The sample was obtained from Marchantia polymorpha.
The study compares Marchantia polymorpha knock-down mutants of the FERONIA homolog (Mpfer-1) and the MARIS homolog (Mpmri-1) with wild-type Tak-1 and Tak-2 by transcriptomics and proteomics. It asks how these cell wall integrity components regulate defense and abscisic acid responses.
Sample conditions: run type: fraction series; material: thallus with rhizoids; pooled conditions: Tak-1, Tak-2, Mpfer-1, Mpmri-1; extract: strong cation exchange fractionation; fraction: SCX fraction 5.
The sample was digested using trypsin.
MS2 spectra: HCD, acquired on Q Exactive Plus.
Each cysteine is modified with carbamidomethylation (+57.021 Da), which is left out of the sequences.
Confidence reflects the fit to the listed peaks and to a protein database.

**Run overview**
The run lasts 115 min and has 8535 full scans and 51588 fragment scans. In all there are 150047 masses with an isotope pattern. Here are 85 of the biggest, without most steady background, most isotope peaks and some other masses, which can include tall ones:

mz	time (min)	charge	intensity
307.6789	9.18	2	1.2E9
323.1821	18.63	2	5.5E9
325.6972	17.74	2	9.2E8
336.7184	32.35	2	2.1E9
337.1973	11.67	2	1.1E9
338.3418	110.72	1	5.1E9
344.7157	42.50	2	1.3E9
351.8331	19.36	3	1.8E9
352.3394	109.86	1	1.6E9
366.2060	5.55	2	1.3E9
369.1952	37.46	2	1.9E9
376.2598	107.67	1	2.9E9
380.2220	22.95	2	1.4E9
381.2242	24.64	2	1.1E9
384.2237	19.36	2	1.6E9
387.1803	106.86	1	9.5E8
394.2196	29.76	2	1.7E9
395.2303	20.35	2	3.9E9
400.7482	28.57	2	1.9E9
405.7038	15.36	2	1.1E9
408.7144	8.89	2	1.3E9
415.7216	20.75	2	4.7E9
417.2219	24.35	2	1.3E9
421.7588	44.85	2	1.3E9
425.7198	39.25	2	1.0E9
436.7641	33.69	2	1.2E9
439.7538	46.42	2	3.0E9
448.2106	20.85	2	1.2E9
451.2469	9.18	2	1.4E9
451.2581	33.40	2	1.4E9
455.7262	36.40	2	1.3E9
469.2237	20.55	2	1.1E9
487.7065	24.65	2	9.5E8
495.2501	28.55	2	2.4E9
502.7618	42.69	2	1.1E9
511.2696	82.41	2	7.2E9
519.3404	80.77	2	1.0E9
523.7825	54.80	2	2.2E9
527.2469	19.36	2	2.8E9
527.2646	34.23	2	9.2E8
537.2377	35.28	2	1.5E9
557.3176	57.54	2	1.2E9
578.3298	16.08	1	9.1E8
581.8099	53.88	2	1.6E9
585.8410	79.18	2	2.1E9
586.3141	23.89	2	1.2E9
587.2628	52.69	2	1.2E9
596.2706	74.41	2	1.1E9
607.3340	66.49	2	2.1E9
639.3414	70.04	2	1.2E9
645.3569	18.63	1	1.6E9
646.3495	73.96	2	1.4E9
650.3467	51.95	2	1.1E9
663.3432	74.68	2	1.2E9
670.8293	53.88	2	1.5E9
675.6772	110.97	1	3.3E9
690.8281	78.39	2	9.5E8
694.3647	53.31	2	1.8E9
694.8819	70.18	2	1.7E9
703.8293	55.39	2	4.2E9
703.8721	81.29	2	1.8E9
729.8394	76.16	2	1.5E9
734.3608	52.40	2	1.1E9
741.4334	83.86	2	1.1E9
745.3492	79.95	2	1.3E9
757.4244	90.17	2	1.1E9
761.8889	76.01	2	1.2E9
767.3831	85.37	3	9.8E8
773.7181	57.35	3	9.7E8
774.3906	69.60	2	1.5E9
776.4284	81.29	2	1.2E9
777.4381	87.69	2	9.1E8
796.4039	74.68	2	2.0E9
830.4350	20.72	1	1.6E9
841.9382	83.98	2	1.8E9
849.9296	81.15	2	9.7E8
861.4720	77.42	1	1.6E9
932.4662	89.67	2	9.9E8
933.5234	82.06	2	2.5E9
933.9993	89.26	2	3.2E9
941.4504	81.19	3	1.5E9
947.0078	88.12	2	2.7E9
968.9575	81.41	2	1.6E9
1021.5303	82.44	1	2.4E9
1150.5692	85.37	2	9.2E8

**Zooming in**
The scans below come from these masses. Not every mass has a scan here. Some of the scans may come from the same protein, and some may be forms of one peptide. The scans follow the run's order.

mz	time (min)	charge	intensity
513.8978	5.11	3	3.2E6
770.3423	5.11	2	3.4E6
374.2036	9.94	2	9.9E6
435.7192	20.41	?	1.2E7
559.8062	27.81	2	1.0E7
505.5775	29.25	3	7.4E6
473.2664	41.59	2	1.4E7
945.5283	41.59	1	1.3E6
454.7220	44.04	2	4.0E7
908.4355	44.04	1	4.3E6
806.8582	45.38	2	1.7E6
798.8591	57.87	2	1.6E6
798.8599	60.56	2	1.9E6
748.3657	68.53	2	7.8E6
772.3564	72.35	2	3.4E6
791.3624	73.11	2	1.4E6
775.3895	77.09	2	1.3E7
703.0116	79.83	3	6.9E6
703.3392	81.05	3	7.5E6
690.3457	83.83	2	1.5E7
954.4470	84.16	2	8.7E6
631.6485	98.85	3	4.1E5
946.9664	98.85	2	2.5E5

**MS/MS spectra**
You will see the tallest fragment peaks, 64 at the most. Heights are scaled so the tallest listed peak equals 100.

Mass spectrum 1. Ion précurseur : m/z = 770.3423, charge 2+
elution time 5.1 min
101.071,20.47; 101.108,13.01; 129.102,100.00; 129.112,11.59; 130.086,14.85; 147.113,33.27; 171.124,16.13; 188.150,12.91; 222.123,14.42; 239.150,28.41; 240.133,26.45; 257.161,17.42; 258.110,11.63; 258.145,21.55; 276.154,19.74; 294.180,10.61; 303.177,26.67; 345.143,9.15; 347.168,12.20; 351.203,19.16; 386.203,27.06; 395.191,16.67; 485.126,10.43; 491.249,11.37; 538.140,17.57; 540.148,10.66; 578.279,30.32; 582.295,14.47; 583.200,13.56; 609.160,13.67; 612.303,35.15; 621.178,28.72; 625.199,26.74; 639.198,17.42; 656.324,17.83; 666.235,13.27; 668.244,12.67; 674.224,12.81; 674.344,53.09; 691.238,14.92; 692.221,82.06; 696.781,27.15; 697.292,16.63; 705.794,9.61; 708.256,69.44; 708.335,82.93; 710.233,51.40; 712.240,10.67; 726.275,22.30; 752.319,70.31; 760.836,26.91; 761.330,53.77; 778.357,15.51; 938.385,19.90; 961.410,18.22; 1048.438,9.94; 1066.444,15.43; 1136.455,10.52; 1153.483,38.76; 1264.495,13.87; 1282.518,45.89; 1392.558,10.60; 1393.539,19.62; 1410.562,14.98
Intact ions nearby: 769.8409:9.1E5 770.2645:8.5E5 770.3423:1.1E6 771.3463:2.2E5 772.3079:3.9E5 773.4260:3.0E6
Annotated peaks: y1+ +K at 147.113, y2+ +E at 276.154, y4+ +SQ at 491.249, y5+ +S at 578.279, y7+ +AE at 778.357, y8+ +C at 938.385, y10+ +GA at 1066.444, y11+ +S at 1153.483, y12+ +E at 1282.518, y13+ +Q at 1410.562, y13++ at 705.794, b2+ +KQ at 257.161, b3+ +E at 386.203, b7+ at 761.330, b9+ +AE at 961.410, b10+ +S at 1048.438, b13+ +SQE at 1392.558, b13++ at 696.781, y1-H2O+ at 129.102, y1-NH3+ at 130.086, y2-H2O+ at 258.145, y11-NH3+ at 1136.455, y12-H2O+ at 1264.495, y13-NH3+ at 1393.539, y13-NH3++ at 697.292, b2-H2O+ at 239.150, b2-NH3+ at 240.133, a1+ at 101.108, precursor-H2O++ at 760.836, internal QES at 345.143, imm(Q) at 101.071
Candidate: KQESGACAESSQEK with an M+1 precursor (99%)
Source protein: Exocyst subunit Exo70 family protein (AXG93_2423s1120, A0A176VR95)

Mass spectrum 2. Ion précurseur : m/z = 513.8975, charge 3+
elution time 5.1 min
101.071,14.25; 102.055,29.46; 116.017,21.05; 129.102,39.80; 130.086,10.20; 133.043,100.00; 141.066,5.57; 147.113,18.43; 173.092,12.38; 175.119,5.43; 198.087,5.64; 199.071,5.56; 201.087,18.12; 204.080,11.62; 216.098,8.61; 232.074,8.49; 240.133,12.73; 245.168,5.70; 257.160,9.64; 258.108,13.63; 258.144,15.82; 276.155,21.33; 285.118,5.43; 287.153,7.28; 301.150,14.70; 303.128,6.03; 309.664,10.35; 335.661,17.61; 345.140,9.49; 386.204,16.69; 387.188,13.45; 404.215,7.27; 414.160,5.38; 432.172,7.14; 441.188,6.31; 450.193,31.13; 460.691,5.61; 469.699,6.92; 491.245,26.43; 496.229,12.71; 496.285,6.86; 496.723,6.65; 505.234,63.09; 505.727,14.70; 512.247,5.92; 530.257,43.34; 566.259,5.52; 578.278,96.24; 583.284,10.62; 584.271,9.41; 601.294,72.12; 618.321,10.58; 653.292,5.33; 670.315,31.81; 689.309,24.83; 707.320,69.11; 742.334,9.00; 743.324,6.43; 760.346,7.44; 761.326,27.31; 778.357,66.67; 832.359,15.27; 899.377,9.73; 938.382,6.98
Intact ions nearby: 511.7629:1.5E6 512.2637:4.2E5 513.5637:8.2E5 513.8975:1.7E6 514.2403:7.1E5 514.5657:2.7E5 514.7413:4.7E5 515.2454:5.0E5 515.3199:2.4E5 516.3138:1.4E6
Annotated peaks: y1+ +K at 147.113, y2+ +E at 276.155, y3+ +Q at 404.215, y4+ +S at 491.245, y5+ +S at 578.278, y6+ +E at 707.320, y7+ +A at 778.357, y8+ +C at 938.382, y8++ at 469.699, b2+ +KQ at 257.160, b3+ +E at 386.204, b5+ +SG at 530.257, b6+ +A at 601.294, b6++ at 301.150, b7+ +C at 761.326, b8+ +A at 832.359, y1-H2O+ at 129.102, y1-NH3+ at 130.086, y2-H2O+ at 258.144, y3-NH3+ at 387.188, y6-H2O+ at 689.309, y7-H2O+ at 760.346, y8-H2O++ at 460.691, b2-NH3+ at 240.133, b5-H2O+ at 512.247, b6-H2O+ at 583.284, b6-NH3+ at 584.271, internal AE-CO at 173.092, internal SQ-H2O at 198.087, internal AE at 201.087, internal AC-CO at 204.080, internal SQ at 216.098, internal AC at 232.074, internal QE at 258.108, internal SSQ-H2O at 285.118, internal SSQ at 303.128, internal QES at 345.140, internal ESSQ at 432.172, imm(Q) at 101.071, imm(E) at 102.055, imm(C(cam)) at 133.043
Candidate: KQESGACAESSQEK with an M+1 precursor (99%)
Source protein: Exocyst subunit Exo70 family protein (AXG93_2423s1120, A0A176VR95)

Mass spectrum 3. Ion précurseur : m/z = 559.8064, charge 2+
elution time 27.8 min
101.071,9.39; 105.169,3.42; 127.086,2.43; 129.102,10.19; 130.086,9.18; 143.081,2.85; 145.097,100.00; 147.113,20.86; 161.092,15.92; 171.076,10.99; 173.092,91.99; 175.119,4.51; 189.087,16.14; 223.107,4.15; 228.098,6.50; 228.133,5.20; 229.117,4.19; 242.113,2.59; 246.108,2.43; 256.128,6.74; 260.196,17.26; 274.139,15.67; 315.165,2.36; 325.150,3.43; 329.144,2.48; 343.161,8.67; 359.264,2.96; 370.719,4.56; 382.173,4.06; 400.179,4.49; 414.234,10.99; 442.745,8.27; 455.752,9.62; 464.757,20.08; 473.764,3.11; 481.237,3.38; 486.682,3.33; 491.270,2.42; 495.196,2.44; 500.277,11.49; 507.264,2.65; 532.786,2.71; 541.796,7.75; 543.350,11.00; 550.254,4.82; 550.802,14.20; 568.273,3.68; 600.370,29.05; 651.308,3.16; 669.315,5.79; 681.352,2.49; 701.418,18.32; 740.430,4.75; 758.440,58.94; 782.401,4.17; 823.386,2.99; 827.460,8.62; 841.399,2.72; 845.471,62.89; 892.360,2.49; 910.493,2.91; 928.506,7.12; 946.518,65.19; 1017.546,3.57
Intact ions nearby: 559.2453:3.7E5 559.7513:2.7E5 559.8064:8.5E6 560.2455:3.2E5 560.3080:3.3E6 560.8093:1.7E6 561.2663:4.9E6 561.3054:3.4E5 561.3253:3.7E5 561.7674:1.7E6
Annotated peaks: y1+ +K at 147.113, y2+ +I at 260.196, y3+ +V at 359.264, y5+ +PS at 543.350, y6+ +G at 600.370, y7+ +T at 701.418, y8+ +G at 758.440, y9+ +S at 845.471, y10+ +T at 946.518, y10++ at 473.764, b2+ +TA at 173.092, b3+ +T at 274.139, y1-H2O+ at 129.102, y1-NH3+ at 130.086, y8-H2O+ at 740.430, y8-H2O++ at 370.719, y9-H2O+ at 827.460, y9-H2O++ at 414.234, y10-H2O+ at 928.506, y10-H2O++ at 464.757, y11-H2O++ at 500.277, b3-H2O+ at 256.128, b4-H2O+ at 343.161, b5-H2O+ at 400.179, b10-H2O+ at 841.399, a2+ at 145.097, precursor-H2O++ at 550.802, internal TS-CO at 161.092, internal TS-H2O at 171.076, internal TS at 189.087, internal TSG-H2O at 228.098, internal GPS at 242.113, internal TSG at 246.108
Candidate: TATSGTGPSVIK (99%)
Source protein: Cytochrome c oxidase subunit 5C (Mp_1g28860, A0AAF6AVC9)

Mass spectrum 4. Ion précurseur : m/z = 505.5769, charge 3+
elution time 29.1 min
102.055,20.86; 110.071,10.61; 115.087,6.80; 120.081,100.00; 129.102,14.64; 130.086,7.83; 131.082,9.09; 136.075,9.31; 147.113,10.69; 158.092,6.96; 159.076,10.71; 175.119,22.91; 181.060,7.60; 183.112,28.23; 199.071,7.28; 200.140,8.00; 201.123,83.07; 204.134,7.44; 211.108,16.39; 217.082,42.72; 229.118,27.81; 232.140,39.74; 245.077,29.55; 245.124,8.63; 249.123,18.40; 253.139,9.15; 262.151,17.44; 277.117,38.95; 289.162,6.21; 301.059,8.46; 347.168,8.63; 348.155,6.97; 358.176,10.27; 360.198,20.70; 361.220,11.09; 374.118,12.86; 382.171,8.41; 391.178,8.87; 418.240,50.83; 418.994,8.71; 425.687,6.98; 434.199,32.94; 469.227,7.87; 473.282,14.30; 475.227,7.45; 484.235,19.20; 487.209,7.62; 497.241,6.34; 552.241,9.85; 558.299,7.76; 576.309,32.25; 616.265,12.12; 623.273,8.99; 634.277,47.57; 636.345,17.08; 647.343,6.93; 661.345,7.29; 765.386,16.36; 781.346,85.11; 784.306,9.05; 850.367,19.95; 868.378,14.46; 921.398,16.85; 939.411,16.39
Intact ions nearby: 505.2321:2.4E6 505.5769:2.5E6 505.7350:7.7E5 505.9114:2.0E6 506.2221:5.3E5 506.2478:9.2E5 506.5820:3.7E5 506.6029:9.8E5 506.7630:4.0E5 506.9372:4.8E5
Annotated peaks: y1+ +R at 175.119, y2+ +S at 262.151, y3+ +V at 361.220, y4+ +G at 418.240, y5++ +S at 253.139, y6+ +A at 576.309, y7+ +A at 647.343, b2+ +DE at 245.077, b5+ +GIH at 552.241, b6+ +A at 623.273, b8+ +TG at 781.346, b8++ at 391.178, b9+ +S at 868.378, b10+ +A at 939.411, y1-NH3+ at 158.092, y2-NH3+ at 245.124, y6-H2O+ at 558.299, b8-H2O++ at 382.171, b9-H2O+ at 850.367, b9-H2O++ at 425.687, b10-H2O+ at 921.398, a2+ at 217.082, imm(E) at 102.055, imm(H) at 110.071
Candidate: DEGIHATGSAASGVSR (99%)
Source protein: Exocyst subunit Exo70 family protein (AXG93_2423s1120, A0A176VR95)

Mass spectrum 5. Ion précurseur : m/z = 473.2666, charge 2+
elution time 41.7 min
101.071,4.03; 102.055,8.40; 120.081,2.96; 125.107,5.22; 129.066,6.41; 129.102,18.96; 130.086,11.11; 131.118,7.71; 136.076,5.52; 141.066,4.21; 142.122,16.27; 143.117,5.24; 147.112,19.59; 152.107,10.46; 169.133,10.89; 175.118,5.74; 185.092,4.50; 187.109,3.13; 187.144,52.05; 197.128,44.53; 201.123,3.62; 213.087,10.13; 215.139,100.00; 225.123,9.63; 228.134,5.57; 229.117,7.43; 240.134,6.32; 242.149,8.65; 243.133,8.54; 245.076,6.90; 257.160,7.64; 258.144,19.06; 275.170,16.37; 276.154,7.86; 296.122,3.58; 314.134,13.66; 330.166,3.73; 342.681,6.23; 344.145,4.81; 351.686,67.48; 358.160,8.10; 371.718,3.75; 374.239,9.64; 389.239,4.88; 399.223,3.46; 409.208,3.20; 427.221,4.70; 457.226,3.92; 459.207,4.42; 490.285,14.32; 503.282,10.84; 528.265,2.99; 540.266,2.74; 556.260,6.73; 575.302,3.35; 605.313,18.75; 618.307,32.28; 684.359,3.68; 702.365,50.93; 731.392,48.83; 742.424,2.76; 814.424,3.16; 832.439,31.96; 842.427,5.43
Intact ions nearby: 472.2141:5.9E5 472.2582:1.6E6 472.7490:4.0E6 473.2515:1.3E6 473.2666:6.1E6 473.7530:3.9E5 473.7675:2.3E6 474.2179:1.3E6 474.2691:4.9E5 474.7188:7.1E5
Annotated peaks: y1+ +K at 147.112, y2+ +Q at 275.170, y3+ +V at 374.239, y4+ +E at 503.282, y5+ +D at 618.307, y6+ +I at 731.392, y7+ +T at 832.439, b2+ +LT at 215.139, y1-H2O+ at 129.102, y1-NH3+ at 130.086, y2-H2O+ at 257.160, y2-NH3+ at 258.144, y7-H2O+ at 814.424, b2-H2O+ at 197.128, a2+ at 187.144, internal ID-CO at 201.123, internal VQ at 228.134, internal ID at 229.117, internal DE at 245.076, internal TID at 330.166, internal DEV at 344.145, internal IDE at 358.160, internal IDEV at 457.226, internal TIDE at 459.207, imm(Q) at 101.071, imm(E) at 102.055
Candidate: LTIDEVQK (99%)
Source protein: Exocyst subunit Exo70 family protein (AXG93_2423s1120, A0A176VR95)

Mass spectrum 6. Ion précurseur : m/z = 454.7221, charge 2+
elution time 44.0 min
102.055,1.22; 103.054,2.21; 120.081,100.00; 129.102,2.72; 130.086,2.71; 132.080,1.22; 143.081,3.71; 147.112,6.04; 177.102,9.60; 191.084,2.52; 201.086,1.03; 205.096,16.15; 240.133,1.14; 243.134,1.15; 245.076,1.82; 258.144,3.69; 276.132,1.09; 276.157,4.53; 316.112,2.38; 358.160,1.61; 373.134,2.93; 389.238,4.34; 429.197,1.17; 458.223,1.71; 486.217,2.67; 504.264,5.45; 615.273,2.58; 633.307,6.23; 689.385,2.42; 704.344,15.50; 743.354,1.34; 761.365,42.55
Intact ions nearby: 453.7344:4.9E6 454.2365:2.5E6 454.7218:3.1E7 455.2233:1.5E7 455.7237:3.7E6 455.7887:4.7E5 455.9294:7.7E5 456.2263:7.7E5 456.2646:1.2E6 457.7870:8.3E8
Annotated peaks: y1+ +K at 147.112, y2+ +E at 276.157, y3+ +L at 389.238, y4+ +D at 504.264, y5+ +E at 633.307, y6+ +A at 704.344, y7+ +G at 761.365, b2+ +FG at 205.096, b3+ +A at 276.132, y1-H2O+ at 129.102, y1-NH3+ at 130.086, y2-H2O+ at 258.144, y7-H2O+ at 743.354, b6-H2O+ at 615.273, a2+ at 177.102, internal AE at 201.086, internal LE at 243.134, internal ED at 245.076, internal AED at 316.112, internal EDL at 358.160, internal GAED at 373.134, internal AEDL at 429.197, imm(E) at 102.055, imm(F) at 120.081
Candidate: FGAEDLEK (99%)
Source protein: Exocyst subunit Exo70 family protein (AXG93_2423s1120, A0A176VR95)

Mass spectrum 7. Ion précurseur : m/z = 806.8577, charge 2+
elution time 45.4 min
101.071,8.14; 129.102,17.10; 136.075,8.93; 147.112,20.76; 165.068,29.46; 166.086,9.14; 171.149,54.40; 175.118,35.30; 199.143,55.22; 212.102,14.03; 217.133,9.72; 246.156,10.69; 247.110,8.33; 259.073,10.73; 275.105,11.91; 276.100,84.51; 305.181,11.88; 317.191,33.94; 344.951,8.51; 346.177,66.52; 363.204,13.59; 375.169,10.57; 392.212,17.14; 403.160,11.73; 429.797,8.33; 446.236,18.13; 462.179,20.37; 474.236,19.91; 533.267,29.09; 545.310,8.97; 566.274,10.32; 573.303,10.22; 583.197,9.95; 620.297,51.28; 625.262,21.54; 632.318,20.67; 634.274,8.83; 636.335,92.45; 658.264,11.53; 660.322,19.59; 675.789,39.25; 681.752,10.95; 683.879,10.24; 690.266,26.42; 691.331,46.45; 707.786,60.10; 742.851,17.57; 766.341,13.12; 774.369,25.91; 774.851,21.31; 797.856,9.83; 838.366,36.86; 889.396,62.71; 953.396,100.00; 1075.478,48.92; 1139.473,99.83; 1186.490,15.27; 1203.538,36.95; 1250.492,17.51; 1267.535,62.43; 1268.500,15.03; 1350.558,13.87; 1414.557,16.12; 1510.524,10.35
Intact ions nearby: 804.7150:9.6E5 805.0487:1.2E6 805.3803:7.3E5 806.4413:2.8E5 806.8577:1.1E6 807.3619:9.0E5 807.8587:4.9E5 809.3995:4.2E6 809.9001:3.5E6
Annotated peaks: y1+ +R at 175.118, y2+ +A at 246.156, y3+ +A at 317.191, y4+ +E at 446.236, y5+ +S at 533.267, y6+ +S at 620.297, y7+ +A at 691.331, y8+ +M[Oxidation] at 838.366, y9+ +D at 953.396, y10+ +W at 1139.473, y11+ +Q at 1267.535, y11++ at 634.274, y12+ +M[Oxidation] at 1414.557, y12++ at 707.786, b2+ +VV at 199.143, b3+ +M[Oxidation] at 346.177, b4+ +Q at 474.236, b5+ +W at 660.322, y8-CH4SO+ at 774.369, y9-CH4SO+ at 889.396, y10-CH4SO+ at 1075.478, y11-CH4SO+ at 1203.538, y11-NH3+ at 1250.492, y11-H2O++ at 625.262, y12-CH4SO++ at 675.789, a2+ at 171.149, a5+ at 632.318, precursor-CH4SO++ at 774.851, precursor-H2O++ at 797.856, internal VM[Oxidation] at 247.110, internal M[Oxidation]Q at 276.100, internal VM[Oxidation]Q at 375.169, internal M[Oxidation]QW at 462.179, imm(Q) at 101.071
Candidate: VVM[Oxidation]QWDM[Oxidation]ASSEAAR (99%)
Source protein: Exocyst subunit Exo70 family protein (AXG93_2423s1120, A0A176VR95)

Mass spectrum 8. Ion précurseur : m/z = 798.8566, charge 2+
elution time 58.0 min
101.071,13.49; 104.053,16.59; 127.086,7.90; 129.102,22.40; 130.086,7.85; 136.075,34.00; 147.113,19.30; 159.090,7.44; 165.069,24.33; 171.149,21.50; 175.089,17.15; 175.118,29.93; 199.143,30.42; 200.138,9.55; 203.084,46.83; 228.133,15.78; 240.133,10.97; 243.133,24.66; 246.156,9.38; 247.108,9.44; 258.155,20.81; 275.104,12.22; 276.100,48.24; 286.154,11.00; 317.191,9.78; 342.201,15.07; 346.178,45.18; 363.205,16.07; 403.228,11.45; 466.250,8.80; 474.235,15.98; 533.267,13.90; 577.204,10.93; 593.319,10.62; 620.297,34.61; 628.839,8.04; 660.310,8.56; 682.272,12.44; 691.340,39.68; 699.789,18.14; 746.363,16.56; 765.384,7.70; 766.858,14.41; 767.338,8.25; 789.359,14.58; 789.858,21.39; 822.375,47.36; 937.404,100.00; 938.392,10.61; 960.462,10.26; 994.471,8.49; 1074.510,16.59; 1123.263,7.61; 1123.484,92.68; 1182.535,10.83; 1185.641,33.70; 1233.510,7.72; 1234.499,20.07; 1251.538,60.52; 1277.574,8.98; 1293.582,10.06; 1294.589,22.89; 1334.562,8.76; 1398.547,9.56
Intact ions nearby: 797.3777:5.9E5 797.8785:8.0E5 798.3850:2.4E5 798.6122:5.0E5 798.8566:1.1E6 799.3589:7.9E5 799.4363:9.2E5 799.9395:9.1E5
Relative to scan 7, the neutral mass is about 16.00 Da lighter. The peaks in common include scan 7's b4+, b5+, y1+, y2+, y3+, y5+, y6+ and y7+. Shifted by that mass, divided by the ion's charge: that scan's y8+ to 822.375, y9+ to 937.404, y10+ to 1123.484, y11+ to 1251.538, y12++ to 699.789.
Annotated peaks: y1+ +R at 175.118, y2+ +A at 246.156, y3+ +A at 317.191, y5+ +SE at 533.267, y6+ +S at 620.297, y7+ +A at 691.340, y8+ +M at 822.375, y9+ +D at 937.404, y10+ +W at 1123.484, y11+ +Q at 1251.538, y12++ +M[Oxidation] at 699.789, b2+ +VV at 199.143, b3+ +M[Oxidation] at 346.178, b4+ +Q at 474.235, b5+ +W at 660.310, y11-H2O+ at 1233.510, y11-NH3+ at 1234.499, a2+ at 171.149, precursor-CH4SO++ at 766.858, precursor-H2O++ at 789.858, internal MA-CO at 175.089, internal MA at 203.084, internal VM[Oxidation] at 247.108, internal M[Oxidation]Q at 276.100, internal M[Oxidation]QWD at 577.204, imm(Q) at 101.071, imm(M) at 104.053, imm(W) at 159.090
Candidate: VVM[Oxidation]QWDMASSEAAR (90%)
Source protein: Exocyst subunit Exo70 family protein (AXG93_2423s1120, A0A176VR95)

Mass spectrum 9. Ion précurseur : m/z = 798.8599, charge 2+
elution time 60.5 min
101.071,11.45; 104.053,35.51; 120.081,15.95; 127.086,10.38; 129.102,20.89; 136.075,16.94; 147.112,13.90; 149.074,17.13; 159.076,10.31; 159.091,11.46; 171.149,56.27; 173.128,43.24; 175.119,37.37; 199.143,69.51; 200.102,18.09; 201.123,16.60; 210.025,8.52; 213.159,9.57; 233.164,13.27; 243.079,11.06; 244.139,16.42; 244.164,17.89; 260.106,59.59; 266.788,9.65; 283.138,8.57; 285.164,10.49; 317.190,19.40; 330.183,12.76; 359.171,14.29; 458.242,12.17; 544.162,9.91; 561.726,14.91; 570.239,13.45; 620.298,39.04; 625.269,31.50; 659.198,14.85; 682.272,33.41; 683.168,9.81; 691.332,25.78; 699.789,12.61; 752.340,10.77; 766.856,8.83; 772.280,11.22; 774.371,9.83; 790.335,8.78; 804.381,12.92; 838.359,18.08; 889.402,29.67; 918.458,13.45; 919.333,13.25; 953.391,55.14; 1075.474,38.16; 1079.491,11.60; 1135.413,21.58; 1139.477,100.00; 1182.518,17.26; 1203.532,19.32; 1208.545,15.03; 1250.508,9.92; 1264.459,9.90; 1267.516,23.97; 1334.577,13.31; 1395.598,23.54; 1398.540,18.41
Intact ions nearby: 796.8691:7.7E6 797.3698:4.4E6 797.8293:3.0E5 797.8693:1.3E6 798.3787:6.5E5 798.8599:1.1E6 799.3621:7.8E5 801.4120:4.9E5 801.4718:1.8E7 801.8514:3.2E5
Same precursor as scan 8, but 3 min later. A modification may sit on another residue here, which would move the fragments between the two sites. Shared peaks include that scan's b2+, y1+, y3+, y6+, y7+ and y12++.
Annotated peaks: y1+ +R at 175.119, y3+ +AA at 317.190, y6+ +SSE at 620.298, y7+ +A at 691.332, y8+ +M[Oxidation] at 838.359, y9+ +D at 953.391, y10+ +W at 1139.477, y10++ at 570.239, y11+ +Q at 1267.516, y12++ +M at 699.789, b2+ +VV at 199.143, b3+ +M at 330.183, b4+ +Q at 458.242, y8-CH4SO+ at 774.371, y9-CH4SO+ at 889.402, y10-CH4SO+ at 1075.474, y10-NH3++ at 561.726, y11-CH4SO+ at 1203.532, y11-NH3+ at 1250.508, y11-H2O++ at 625.269, y12-CH4SO+ at 1334.577, a2+ at 171.149, precursor-CH4SO++ at 766.856, precursor-NH3++ at 790.335, internal AS at 159.076, internal MQ at 260.106, internal VMQ at 359.171, imm(Q) at 101.071, imm(M) at 104.053, imm(W) at 159.091
Candidate: VVMQWDM[Oxidation]ASSEAAR (99%)
Source protein: Exocyst subunit Exo70 family protein (AXG93_2423s1120, A0A176VR95)

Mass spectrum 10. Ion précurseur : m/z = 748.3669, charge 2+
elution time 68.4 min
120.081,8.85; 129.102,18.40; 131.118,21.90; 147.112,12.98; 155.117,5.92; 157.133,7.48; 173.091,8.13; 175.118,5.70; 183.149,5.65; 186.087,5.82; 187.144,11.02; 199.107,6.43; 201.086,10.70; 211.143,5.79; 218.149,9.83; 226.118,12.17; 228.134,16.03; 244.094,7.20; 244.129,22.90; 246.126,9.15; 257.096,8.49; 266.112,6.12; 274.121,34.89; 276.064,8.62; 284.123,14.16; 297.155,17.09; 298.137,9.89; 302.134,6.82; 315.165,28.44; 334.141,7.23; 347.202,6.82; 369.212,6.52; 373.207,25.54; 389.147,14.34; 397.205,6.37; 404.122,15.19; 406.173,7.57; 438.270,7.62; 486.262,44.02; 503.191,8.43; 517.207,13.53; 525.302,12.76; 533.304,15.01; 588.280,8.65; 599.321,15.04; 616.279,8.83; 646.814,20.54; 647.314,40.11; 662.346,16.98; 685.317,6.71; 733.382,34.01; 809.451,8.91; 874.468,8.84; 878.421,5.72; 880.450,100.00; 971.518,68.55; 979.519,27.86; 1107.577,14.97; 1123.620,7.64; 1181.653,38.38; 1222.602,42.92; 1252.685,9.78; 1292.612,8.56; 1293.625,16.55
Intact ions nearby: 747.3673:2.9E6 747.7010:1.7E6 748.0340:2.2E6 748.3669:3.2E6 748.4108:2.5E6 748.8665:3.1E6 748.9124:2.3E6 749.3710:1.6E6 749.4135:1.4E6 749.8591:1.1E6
Annotated peaks: y1+ +R at 175.118, y3+ +AT at 347.202, y5+ +SV at 533.304, y6+ +E at 662.346, y7+ +A at 733.382, y8+ +F at 880.450, y9+ +V at 979.519, y10+ +Q at 1107.577, y11+ +D at 1222.602, b2+ +LC at 274.121, b3+ +D at 389.147, b4+ +Q at 517.207, b5+ +V at 616.279, a2+ at 246.126, a5+ at 588.280, internal CDQ at 404.122, internal CDQV at 503.191, imm(F) at 120.081
Candidate: LCDQVFAESVATR (99%)
Source protein: Exocyst subunit Exo70 family protein (AXG93_2423s1120, A0A176VR95)
Another precursor seems to contribute: DKAPLPPGSFIPEK, charge 2, m/z 748.41; its peaks: y1+ at 147.112, b2+ at 244.129, b3+ at 315.165, y3+ at 373.207, b5+ at 525.302, y8+ at 874.468, y9+ at 971.518, y11+ at 1181.653, y12+ at 1252.685

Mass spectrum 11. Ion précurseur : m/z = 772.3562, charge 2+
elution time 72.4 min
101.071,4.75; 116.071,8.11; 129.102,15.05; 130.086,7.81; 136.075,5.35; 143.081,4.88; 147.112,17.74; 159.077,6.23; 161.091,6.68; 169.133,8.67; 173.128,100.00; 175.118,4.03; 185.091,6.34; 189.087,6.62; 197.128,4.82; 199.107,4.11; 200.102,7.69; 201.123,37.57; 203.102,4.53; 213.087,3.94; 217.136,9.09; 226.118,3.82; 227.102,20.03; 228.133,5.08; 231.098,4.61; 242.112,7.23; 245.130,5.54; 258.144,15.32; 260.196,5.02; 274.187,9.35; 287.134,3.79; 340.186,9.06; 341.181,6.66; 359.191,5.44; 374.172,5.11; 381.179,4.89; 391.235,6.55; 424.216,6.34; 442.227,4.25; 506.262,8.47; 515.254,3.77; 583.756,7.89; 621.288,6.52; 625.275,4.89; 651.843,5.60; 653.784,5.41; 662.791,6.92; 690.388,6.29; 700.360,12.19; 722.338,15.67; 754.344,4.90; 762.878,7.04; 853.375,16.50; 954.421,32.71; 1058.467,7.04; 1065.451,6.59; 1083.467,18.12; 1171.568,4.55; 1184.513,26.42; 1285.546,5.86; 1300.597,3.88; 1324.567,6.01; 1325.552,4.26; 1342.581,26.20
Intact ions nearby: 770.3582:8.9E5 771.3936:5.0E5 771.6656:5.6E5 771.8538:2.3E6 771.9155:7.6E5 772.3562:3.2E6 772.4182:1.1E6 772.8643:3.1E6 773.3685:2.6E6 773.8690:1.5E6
Annotated peaks: y1+ +K at 147.112, y2+ +L at 260.196, y3+ +M at 391.235, y4+ +D at 506.262, y5+ +D at 621.288, y6+ +T at 722.338, y7+ +M at 853.375, y8+ +T at 954.421, y9+ +E at 1083.467, y10+ +T at 1184.513, y12+ +GT at 1342.581, b2+ +SL at 201.123, b3+ +G at 258.144, b4+ +T at 359.191, y1-H2O+ at 129.102, y1-NH3+ at 130.086, y9-H2O+ at 1065.451, y10-H2O++ at 583.756, y12-H2O+ at 1324.567, y12-NH3+ at 1325.552, y12-H2O++ at 662.791, b4-H2O+ at 341.181, b5-H2O+ at 442.227, a2+ at 173.128, internal GT at 159.077, internal TT-H2O at 185.091, internal TT at 203.102, internal TE-H2O at 213.087, internal ML-CO at 217.136, internal TE at 231.098, internal ML at 245.130
Candidate: SLGTTETMTDDMLK with an M+1 precursor (99%)
Source protein: Exocyst subunit Exo70 family protein (AXG93_2423s1120, A0A176VR95)

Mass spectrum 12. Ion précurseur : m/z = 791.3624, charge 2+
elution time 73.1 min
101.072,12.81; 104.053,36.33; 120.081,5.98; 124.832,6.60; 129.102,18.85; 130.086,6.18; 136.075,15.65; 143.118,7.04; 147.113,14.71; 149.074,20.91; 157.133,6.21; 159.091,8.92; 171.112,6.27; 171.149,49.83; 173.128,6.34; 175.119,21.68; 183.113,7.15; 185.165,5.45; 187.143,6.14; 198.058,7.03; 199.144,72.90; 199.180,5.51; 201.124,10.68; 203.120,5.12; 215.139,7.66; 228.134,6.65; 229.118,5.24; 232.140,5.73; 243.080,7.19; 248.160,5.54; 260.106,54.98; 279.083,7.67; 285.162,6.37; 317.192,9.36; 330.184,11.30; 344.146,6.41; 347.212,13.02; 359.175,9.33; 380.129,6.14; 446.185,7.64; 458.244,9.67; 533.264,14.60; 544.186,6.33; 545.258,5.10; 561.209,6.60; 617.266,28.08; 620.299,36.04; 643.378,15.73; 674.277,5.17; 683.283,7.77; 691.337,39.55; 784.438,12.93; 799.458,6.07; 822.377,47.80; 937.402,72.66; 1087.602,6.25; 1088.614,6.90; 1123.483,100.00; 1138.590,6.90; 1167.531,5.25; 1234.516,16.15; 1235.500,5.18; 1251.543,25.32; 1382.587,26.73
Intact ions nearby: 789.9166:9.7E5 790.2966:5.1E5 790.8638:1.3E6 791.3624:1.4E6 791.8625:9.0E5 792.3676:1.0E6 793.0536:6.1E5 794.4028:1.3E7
Annotated peaks: y1+ +R at 175.119, y3+ +AA at 317.192, y5+ +SE at 533.264, y6+ +S at 620.299, y7+ +A at 691.337, y8+ +M at 822.377, y9+ +D at 937.402, y10+ +W at 1123.483, y11+ +Q at 1251.543, y12+ +M at 1382.587, b2+ +VV at 199.144, b3+ +M at 330.184, b4+ +Q at 458.244, y11-NH3+ at 1234.516, y11-H2O++ at 617.266, y12-NH3++ at 683.283, a2+ at 171.149, internal MQ at 260.106, internal VMQ at 359.175, internal MQW at 446.185, internal MQWD at 561.209, imm(Q) at 101.072, imm(M) at 104.053, imm(W) at 159.091
Candidate: VVMQWDMASSEAAR with an M+1 precursor (99%)
Source protein: Exocyst subunit Exo70 family protein (AXG93_2423s1120, A0A176VR95)

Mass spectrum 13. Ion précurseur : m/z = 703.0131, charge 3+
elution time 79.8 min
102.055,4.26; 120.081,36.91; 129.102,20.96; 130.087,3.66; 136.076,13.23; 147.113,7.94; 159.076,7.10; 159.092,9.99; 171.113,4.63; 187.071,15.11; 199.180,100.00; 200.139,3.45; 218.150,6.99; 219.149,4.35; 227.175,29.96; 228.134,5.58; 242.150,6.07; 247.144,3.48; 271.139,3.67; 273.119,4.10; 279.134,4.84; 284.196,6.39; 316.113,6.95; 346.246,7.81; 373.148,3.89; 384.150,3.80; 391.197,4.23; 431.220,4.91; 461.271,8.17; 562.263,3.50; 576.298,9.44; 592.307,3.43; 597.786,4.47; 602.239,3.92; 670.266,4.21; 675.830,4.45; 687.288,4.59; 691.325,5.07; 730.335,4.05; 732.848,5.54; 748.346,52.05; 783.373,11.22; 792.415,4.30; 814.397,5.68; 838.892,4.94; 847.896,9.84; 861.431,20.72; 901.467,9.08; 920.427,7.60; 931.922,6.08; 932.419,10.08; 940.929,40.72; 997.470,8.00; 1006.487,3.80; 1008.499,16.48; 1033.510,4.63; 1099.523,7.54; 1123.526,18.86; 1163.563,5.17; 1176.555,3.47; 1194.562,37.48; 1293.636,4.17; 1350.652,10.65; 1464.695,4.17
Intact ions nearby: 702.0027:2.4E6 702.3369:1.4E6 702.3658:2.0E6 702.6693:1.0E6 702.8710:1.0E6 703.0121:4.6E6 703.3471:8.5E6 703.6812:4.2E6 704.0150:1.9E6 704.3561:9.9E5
Annotated peaks: y1+ +K at 147.113, y2+ +A at 218.150, y3+ +K at 346.246, y4+ +D at 461.271, y5+ +D at 576.298, y6+ +D at 691.325, y7+ +G at 748.346, y8+ +L at 861.431, y8++ at 431.220, y9+ +F at 1008.499, y10+ +D at 1123.526, y10++ at 562.263, y11+ +A at 1194.562, y11++ at 597.786, y12+ +V at 1293.636, y13+ +G at 1350.652, y13++ at 675.830, y14+ +N at 1464.695, y14++ at 732.848, y15++ +T at 783.373, y16++ +E at 847.896, y18++ +GE at 940.929, y19++ +L at 997.470, b2+ +LL at 227.175, b3+ +G at 284.196, b8+ at 814.397, b11+ +VAD at 1099.523, y1-H2O+ at 129.102, y1-NH3+ at 130.087, y2-H2O+ at 200.139, y7-H2O+ at 730.335, y11-H2O+ at 1176.555, y16-H2O++ at 838.892, y18-H2O++ at 931.922, y18-NH3++ at 932.419, a2+ at 199.180, internal GE-CO at 159.076, internal LG at 171.113, internal GE at 187.071, internal GVA at 228.134, internal NGV at 271.139, internal TNG at 273.119, internal GEE at 316.113, imm(E) at 102.055, imm(F) at 120.081
Candidate: LLGEETNGVADFLGDDDKAK (99%)
Source protein: Exocyst subunit Exo70 family protein (AXG93_2423s1120, A0A176VR95)

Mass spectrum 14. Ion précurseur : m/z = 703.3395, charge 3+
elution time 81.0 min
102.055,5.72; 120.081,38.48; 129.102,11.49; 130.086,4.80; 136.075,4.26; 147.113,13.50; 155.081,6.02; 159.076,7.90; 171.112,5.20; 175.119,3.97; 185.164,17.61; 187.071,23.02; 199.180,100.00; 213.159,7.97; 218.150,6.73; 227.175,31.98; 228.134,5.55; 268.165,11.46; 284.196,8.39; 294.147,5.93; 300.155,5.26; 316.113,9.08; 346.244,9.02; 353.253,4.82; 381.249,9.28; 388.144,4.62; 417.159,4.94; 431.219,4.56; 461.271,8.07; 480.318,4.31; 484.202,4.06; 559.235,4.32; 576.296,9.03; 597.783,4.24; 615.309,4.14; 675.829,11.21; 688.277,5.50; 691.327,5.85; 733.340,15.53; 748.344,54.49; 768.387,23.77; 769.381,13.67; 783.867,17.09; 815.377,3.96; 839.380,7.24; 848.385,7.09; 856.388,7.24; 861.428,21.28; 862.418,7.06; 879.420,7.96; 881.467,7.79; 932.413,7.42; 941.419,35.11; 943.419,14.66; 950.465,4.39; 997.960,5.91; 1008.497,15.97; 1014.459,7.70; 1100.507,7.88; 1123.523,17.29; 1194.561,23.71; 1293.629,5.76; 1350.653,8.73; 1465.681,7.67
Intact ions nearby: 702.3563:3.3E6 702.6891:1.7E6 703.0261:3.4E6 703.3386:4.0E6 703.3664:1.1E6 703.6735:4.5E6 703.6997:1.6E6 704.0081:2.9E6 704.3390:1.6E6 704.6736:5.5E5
Against scan 13, this peptide measures about 0.98 Da heavier. Recurring here: scan 13's y8++, y9+, y10+, y11+, y11++, y12+, y13+ and y13++. Shifted by that mass, divided by the ion's charge: scan 13's b8+ to 815.377, b11+ to 1100.507, y14+ to 1465.681, y14++ to 733.340, y15++ to 783.867.
Annotated peaks: y1+ +K at 147.113, y2+ +A at 218.150, y3+ +K at 346.244, y4+ +D at 461.271, y5+ +D at 576.296, y6+ +D at 691.327, y7+ +G at 748.344, y8+ +L at 861.428, y8++ at 431.219, y9+ +F at 1008.497, y10+ +D at 1123.523, y11+ +A at 1194.561, y11++ at 597.783, y12+ +V at 1293.629, y13+ +G at 1350.653, y13++ at 675.829, y14+ +N[Deamidated] at 1465.681, y14++ at 733.340, y15++ +T at 783.867, y16++ +E at 848.385, y18++ +GE at 941.419, y19++ +L at 997.960, b2+ +LL at 227.175, b3+ +G at 284.196, b8+ at 815.377, b11+ +VAD at 1100.507, y1-H2O+ at 129.102, y1-NH3+ at 130.086, y16-H2O++ at 839.380, y18-H2O++ at 932.413, a2+ at 199.180, internal GE-CO at 159.076, internal LG at 171.112, internal GE at 187.071, internal GVA at 228.134, internal LGE at 300.155, internal GEE at 316.113, internal GEET at 417.159, imm(E) at 102.055, imm(F) at 120.081
Candidate: LLGEETN[Deamidated]GVADFLGDDDKAK (99%)
Source protein: Exocyst subunit Exo70 family protein (AXG93_2423s1120, A0A176VR95)

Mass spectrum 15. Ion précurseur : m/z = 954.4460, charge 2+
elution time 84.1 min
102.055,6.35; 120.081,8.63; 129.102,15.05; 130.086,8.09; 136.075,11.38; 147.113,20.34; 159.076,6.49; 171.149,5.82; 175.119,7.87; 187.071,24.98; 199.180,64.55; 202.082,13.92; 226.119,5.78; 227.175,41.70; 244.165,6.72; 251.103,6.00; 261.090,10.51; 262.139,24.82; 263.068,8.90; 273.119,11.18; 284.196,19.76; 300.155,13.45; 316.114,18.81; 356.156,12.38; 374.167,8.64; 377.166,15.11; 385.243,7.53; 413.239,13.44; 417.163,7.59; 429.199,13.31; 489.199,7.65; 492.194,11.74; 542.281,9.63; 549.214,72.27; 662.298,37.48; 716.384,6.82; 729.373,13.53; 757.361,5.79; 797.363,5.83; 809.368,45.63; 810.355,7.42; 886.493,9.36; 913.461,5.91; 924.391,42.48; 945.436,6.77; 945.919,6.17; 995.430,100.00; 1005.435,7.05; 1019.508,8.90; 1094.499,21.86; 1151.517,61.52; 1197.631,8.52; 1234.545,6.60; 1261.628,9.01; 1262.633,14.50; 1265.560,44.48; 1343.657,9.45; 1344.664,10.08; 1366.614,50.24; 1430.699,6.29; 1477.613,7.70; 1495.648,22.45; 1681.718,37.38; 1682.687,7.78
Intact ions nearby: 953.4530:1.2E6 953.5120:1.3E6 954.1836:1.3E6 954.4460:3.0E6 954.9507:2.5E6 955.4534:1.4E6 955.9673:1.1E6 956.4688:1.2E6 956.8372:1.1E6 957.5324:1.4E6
Against scan 13, this peptide measures about 199.14 Da lighter. The peaks in common include that scan's b2+, b3+ and y1+. Moved by the same mass: scan 13's y5+ to 377.166 (y3+ here), y6+ to 492.194 (y4+ here), y7+ to 549.214 (y5+ here), y8+ to 662.298 (y6+ here), y9+ to 809.368 (y7+ here).
Annotated peaks: y1+ +K at 147.113, y2+ +D at 262.139, y3+ +D at 377.166, y4+ +D at 492.194, y5+ +G at 549.214, y6+ +L at 662.298, y7+ +F at 809.368, y8+ +D at 924.391, y9+ +A at 995.430, y10+ +V at 1094.499, y11+ +G at 1151.517, y12+ +N at 1265.560, y13+ +T at 1366.614, y14+ +E at 1495.648, y16+ +GE at 1681.718, b2+ +LL at 227.175, b3+ +G at 284.196, b4+ +E at 413.239, b5+ +E at 542.281, b9+ at 913.461, y1-H2O+ at 129.102, y1-NH3+ at 130.086, b8-NH3+ at 797.363, a2+ at 199.180, a4+ at 385.243, precursor-H2O++ at 945.436, internal GE-CO at 159.076, internal GE at 187.071, internal TNG at 273.119, internal LGE at 300.155, internal GEE at 316.114, internal GEET at 417.163, internal LGEE at 429.199, imm(E) at 102.055, imm(F) at 120.081
Candidate: LLGEETNGVADFLGDDDK (99%)
Source protein: Exocyst subunit Exo70 family protein (AXG93_2423s1120, A0A176VR95)

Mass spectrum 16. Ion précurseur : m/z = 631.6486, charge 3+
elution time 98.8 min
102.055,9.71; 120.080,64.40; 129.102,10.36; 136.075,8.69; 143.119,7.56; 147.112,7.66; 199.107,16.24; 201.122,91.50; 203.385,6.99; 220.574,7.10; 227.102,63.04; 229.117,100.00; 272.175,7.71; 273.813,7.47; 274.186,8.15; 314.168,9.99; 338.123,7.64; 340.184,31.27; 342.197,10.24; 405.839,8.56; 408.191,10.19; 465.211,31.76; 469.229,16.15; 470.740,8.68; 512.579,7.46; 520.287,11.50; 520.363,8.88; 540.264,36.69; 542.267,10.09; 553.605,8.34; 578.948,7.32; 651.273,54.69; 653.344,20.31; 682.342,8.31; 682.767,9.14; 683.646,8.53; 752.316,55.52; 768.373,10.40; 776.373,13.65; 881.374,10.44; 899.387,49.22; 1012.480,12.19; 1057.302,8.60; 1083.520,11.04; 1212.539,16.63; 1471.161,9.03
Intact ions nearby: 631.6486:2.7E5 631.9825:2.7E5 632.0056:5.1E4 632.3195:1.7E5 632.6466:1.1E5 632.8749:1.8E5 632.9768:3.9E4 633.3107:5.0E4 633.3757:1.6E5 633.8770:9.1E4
Annotated peaks: y1+ +K at 147.112, y3+ +CT at 408.191, y4+ +G at 465.211, y6+ +GE at 651.273, y7+ +T at 752.316, y8+ +F at 899.387, y9+ +I at 1012.480, y10+ +A at 1083.520, y10++ at 542.267, y11+ +E at 1212.539, y14++ +PEI at 776.373, b2+ +DL at 229.117, b3+ +I at 342.197, y1-H2O+ at 129.102, y8-H2O+ at 881.374, a2+ at 201.122, internal PE-CO at 199.107, internal PE at 227.102, internal IEA at 314.168, internal IPE at 340.184, internal PEIE at 469.229, internal PEIEA at 540.264, internal PEIEAI at 653.344, imm(E) at 102.055, imm(F) at 120.080
Candidate: DLIPEIEAIFTGEGCTK (99%)
Source protein: Exocyst subunit Exo70 family protein (AXG93_2423s1120, A0A176VR95)

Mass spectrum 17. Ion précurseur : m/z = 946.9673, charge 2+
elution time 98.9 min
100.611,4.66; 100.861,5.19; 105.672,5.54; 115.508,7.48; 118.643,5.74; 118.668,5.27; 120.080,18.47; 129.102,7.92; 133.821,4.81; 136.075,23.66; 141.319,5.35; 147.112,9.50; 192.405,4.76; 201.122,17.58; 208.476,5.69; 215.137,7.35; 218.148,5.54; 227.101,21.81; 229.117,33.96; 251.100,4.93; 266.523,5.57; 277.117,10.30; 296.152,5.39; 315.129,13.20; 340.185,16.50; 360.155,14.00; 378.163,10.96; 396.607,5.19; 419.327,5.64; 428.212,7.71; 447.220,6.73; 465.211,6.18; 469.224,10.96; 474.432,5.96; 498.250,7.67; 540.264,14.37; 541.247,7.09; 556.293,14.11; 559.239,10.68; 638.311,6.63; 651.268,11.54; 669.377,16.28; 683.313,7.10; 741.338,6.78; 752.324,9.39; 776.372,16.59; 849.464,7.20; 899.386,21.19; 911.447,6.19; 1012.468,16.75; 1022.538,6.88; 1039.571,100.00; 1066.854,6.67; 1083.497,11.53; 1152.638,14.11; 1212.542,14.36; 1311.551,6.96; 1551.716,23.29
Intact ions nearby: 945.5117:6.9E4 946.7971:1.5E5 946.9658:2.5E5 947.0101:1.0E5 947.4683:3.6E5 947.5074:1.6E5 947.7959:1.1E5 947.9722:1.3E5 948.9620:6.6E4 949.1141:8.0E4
The same neutral mass as scan 16, at another charge and at about the same time. Shared peaks include scan 16's y4+, y6+, y7+, y8+, y9+, y10+, y11+ and y14++.
Annotated peaks: y1+ +K at 147.112, y4+ +GCT at 465.211, y6+ +GE at 651.268, y7+ +T at 752.324, y8+ +F at 899.386, y9+ +I at 1012.468, y10+ +A at 1083.497, y11+ +E at 1212.542, y14+ +PEI at 1551.716, y14++ at 776.372, b2+ +DL at 229.117, y1-H2O+ at 129.102, a2+ at 201.122, internal IPE at 340.185, internal PEIE at 469.224, internal PEIEA at 540.264, imm(F) at 120.080
Candidate: DLIPEIEAIFTGEGCTK (99%)
Source protein: Exocyst subunit Exo70 family protein (AXG93_2423s1120, A0A176VR95)

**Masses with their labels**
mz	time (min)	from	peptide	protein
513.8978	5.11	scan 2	KQESGACAESSQEK with an M+1 precursor	Exocyst subunit Exo70 family protein (A0A176VR95)
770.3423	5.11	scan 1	KQESGACAESSQEK with an M+1 precursor	Exocyst subunit Exo70 family protein (A0A176VR95)
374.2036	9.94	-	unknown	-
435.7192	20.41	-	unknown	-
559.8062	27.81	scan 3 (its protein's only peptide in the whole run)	TATSGTGPSVIK	Cytochrome c oxidase subunit 5C (A0AAF6AVC9) (rests on one peptide)
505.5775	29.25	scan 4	DEGIHATGSAASGVSR	Exocyst subunit Exo70 family protein (A0A176VR95)
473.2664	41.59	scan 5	LTIDEVQK	Exocyst subunit Exo70 family protein (A0A176VR95)
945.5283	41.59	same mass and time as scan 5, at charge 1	LTIDEVQK	Exocyst subunit Exo70 family protein (A0A176VR95)
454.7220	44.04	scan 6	FGAEDLEK	Exocyst subunit Exo70 family protein (A0A176VR95)
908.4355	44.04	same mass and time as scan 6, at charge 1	FGAEDLEK	Exocyst subunit Exo70 family protein (A0A176VR95)
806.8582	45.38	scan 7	VVM[Oxidation]QWDM[Oxidation]ASSEAAR	Exocyst subunit Exo70 family protein (A0A176VR95)
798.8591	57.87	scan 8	VVM[Oxidation]QWDMASSEAAR	Exocyst subunit Exo70 family protein (A0A176VR95)
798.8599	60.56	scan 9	VVMQWDM[Oxidation]ASSEAAR	Exocyst subunit Exo70 family protein (A0A176VR95)
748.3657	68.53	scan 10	LCDQVFAESVATR	Exocyst subunit Exo70 family protein (A0A176VR95)
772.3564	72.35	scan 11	SLGTTETMTDDMLK with an M+1 precursor	Exocyst subunit Exo70 family protein (A0A176VR95)
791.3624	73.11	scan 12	VVMQWDMASSEAAR with an M+1 precursor	Exocyst subunit Exo70 family protein (A0A176VR95)
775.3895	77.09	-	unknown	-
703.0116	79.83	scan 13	LLGEETNGVADFLGDDDKAK	Exocyst subunit Exo70 family protein (A0A176VR95)
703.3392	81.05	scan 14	LLGEETN[Deamidated]GVADFLGDDDKAK	Exocyst subunit Exo70 family protein (A0A176VR95)
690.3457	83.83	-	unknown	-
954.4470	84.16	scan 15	LLGEETNGVADFLGDDDK	Exocyst subunit Exo70 family protein (A0A176VR95)
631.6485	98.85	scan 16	DLIPEIEAIFTGEGCTK	Exocyst subunit Exo70 family protein (A0A176VR95)
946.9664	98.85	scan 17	DLIPEIEAIFTGEGCTK	Exocyst subunit Exo70 family protein (A0A176VR95)

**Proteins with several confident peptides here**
- Scans 1, 2, 4, 5, 6, 7, 8, 9, 10, 11, 12, 13, 14, 15, 16 and 17: 10 peptides of Exocyst subunit Exo70 family protein (AXG93_2423s1120, A0A176VR95). These scans cover residues 60-73, 92-105, 129-142, 313-320, 351-363, 407-423, 499-518, 610-625 and 695-702 of its 725 residues.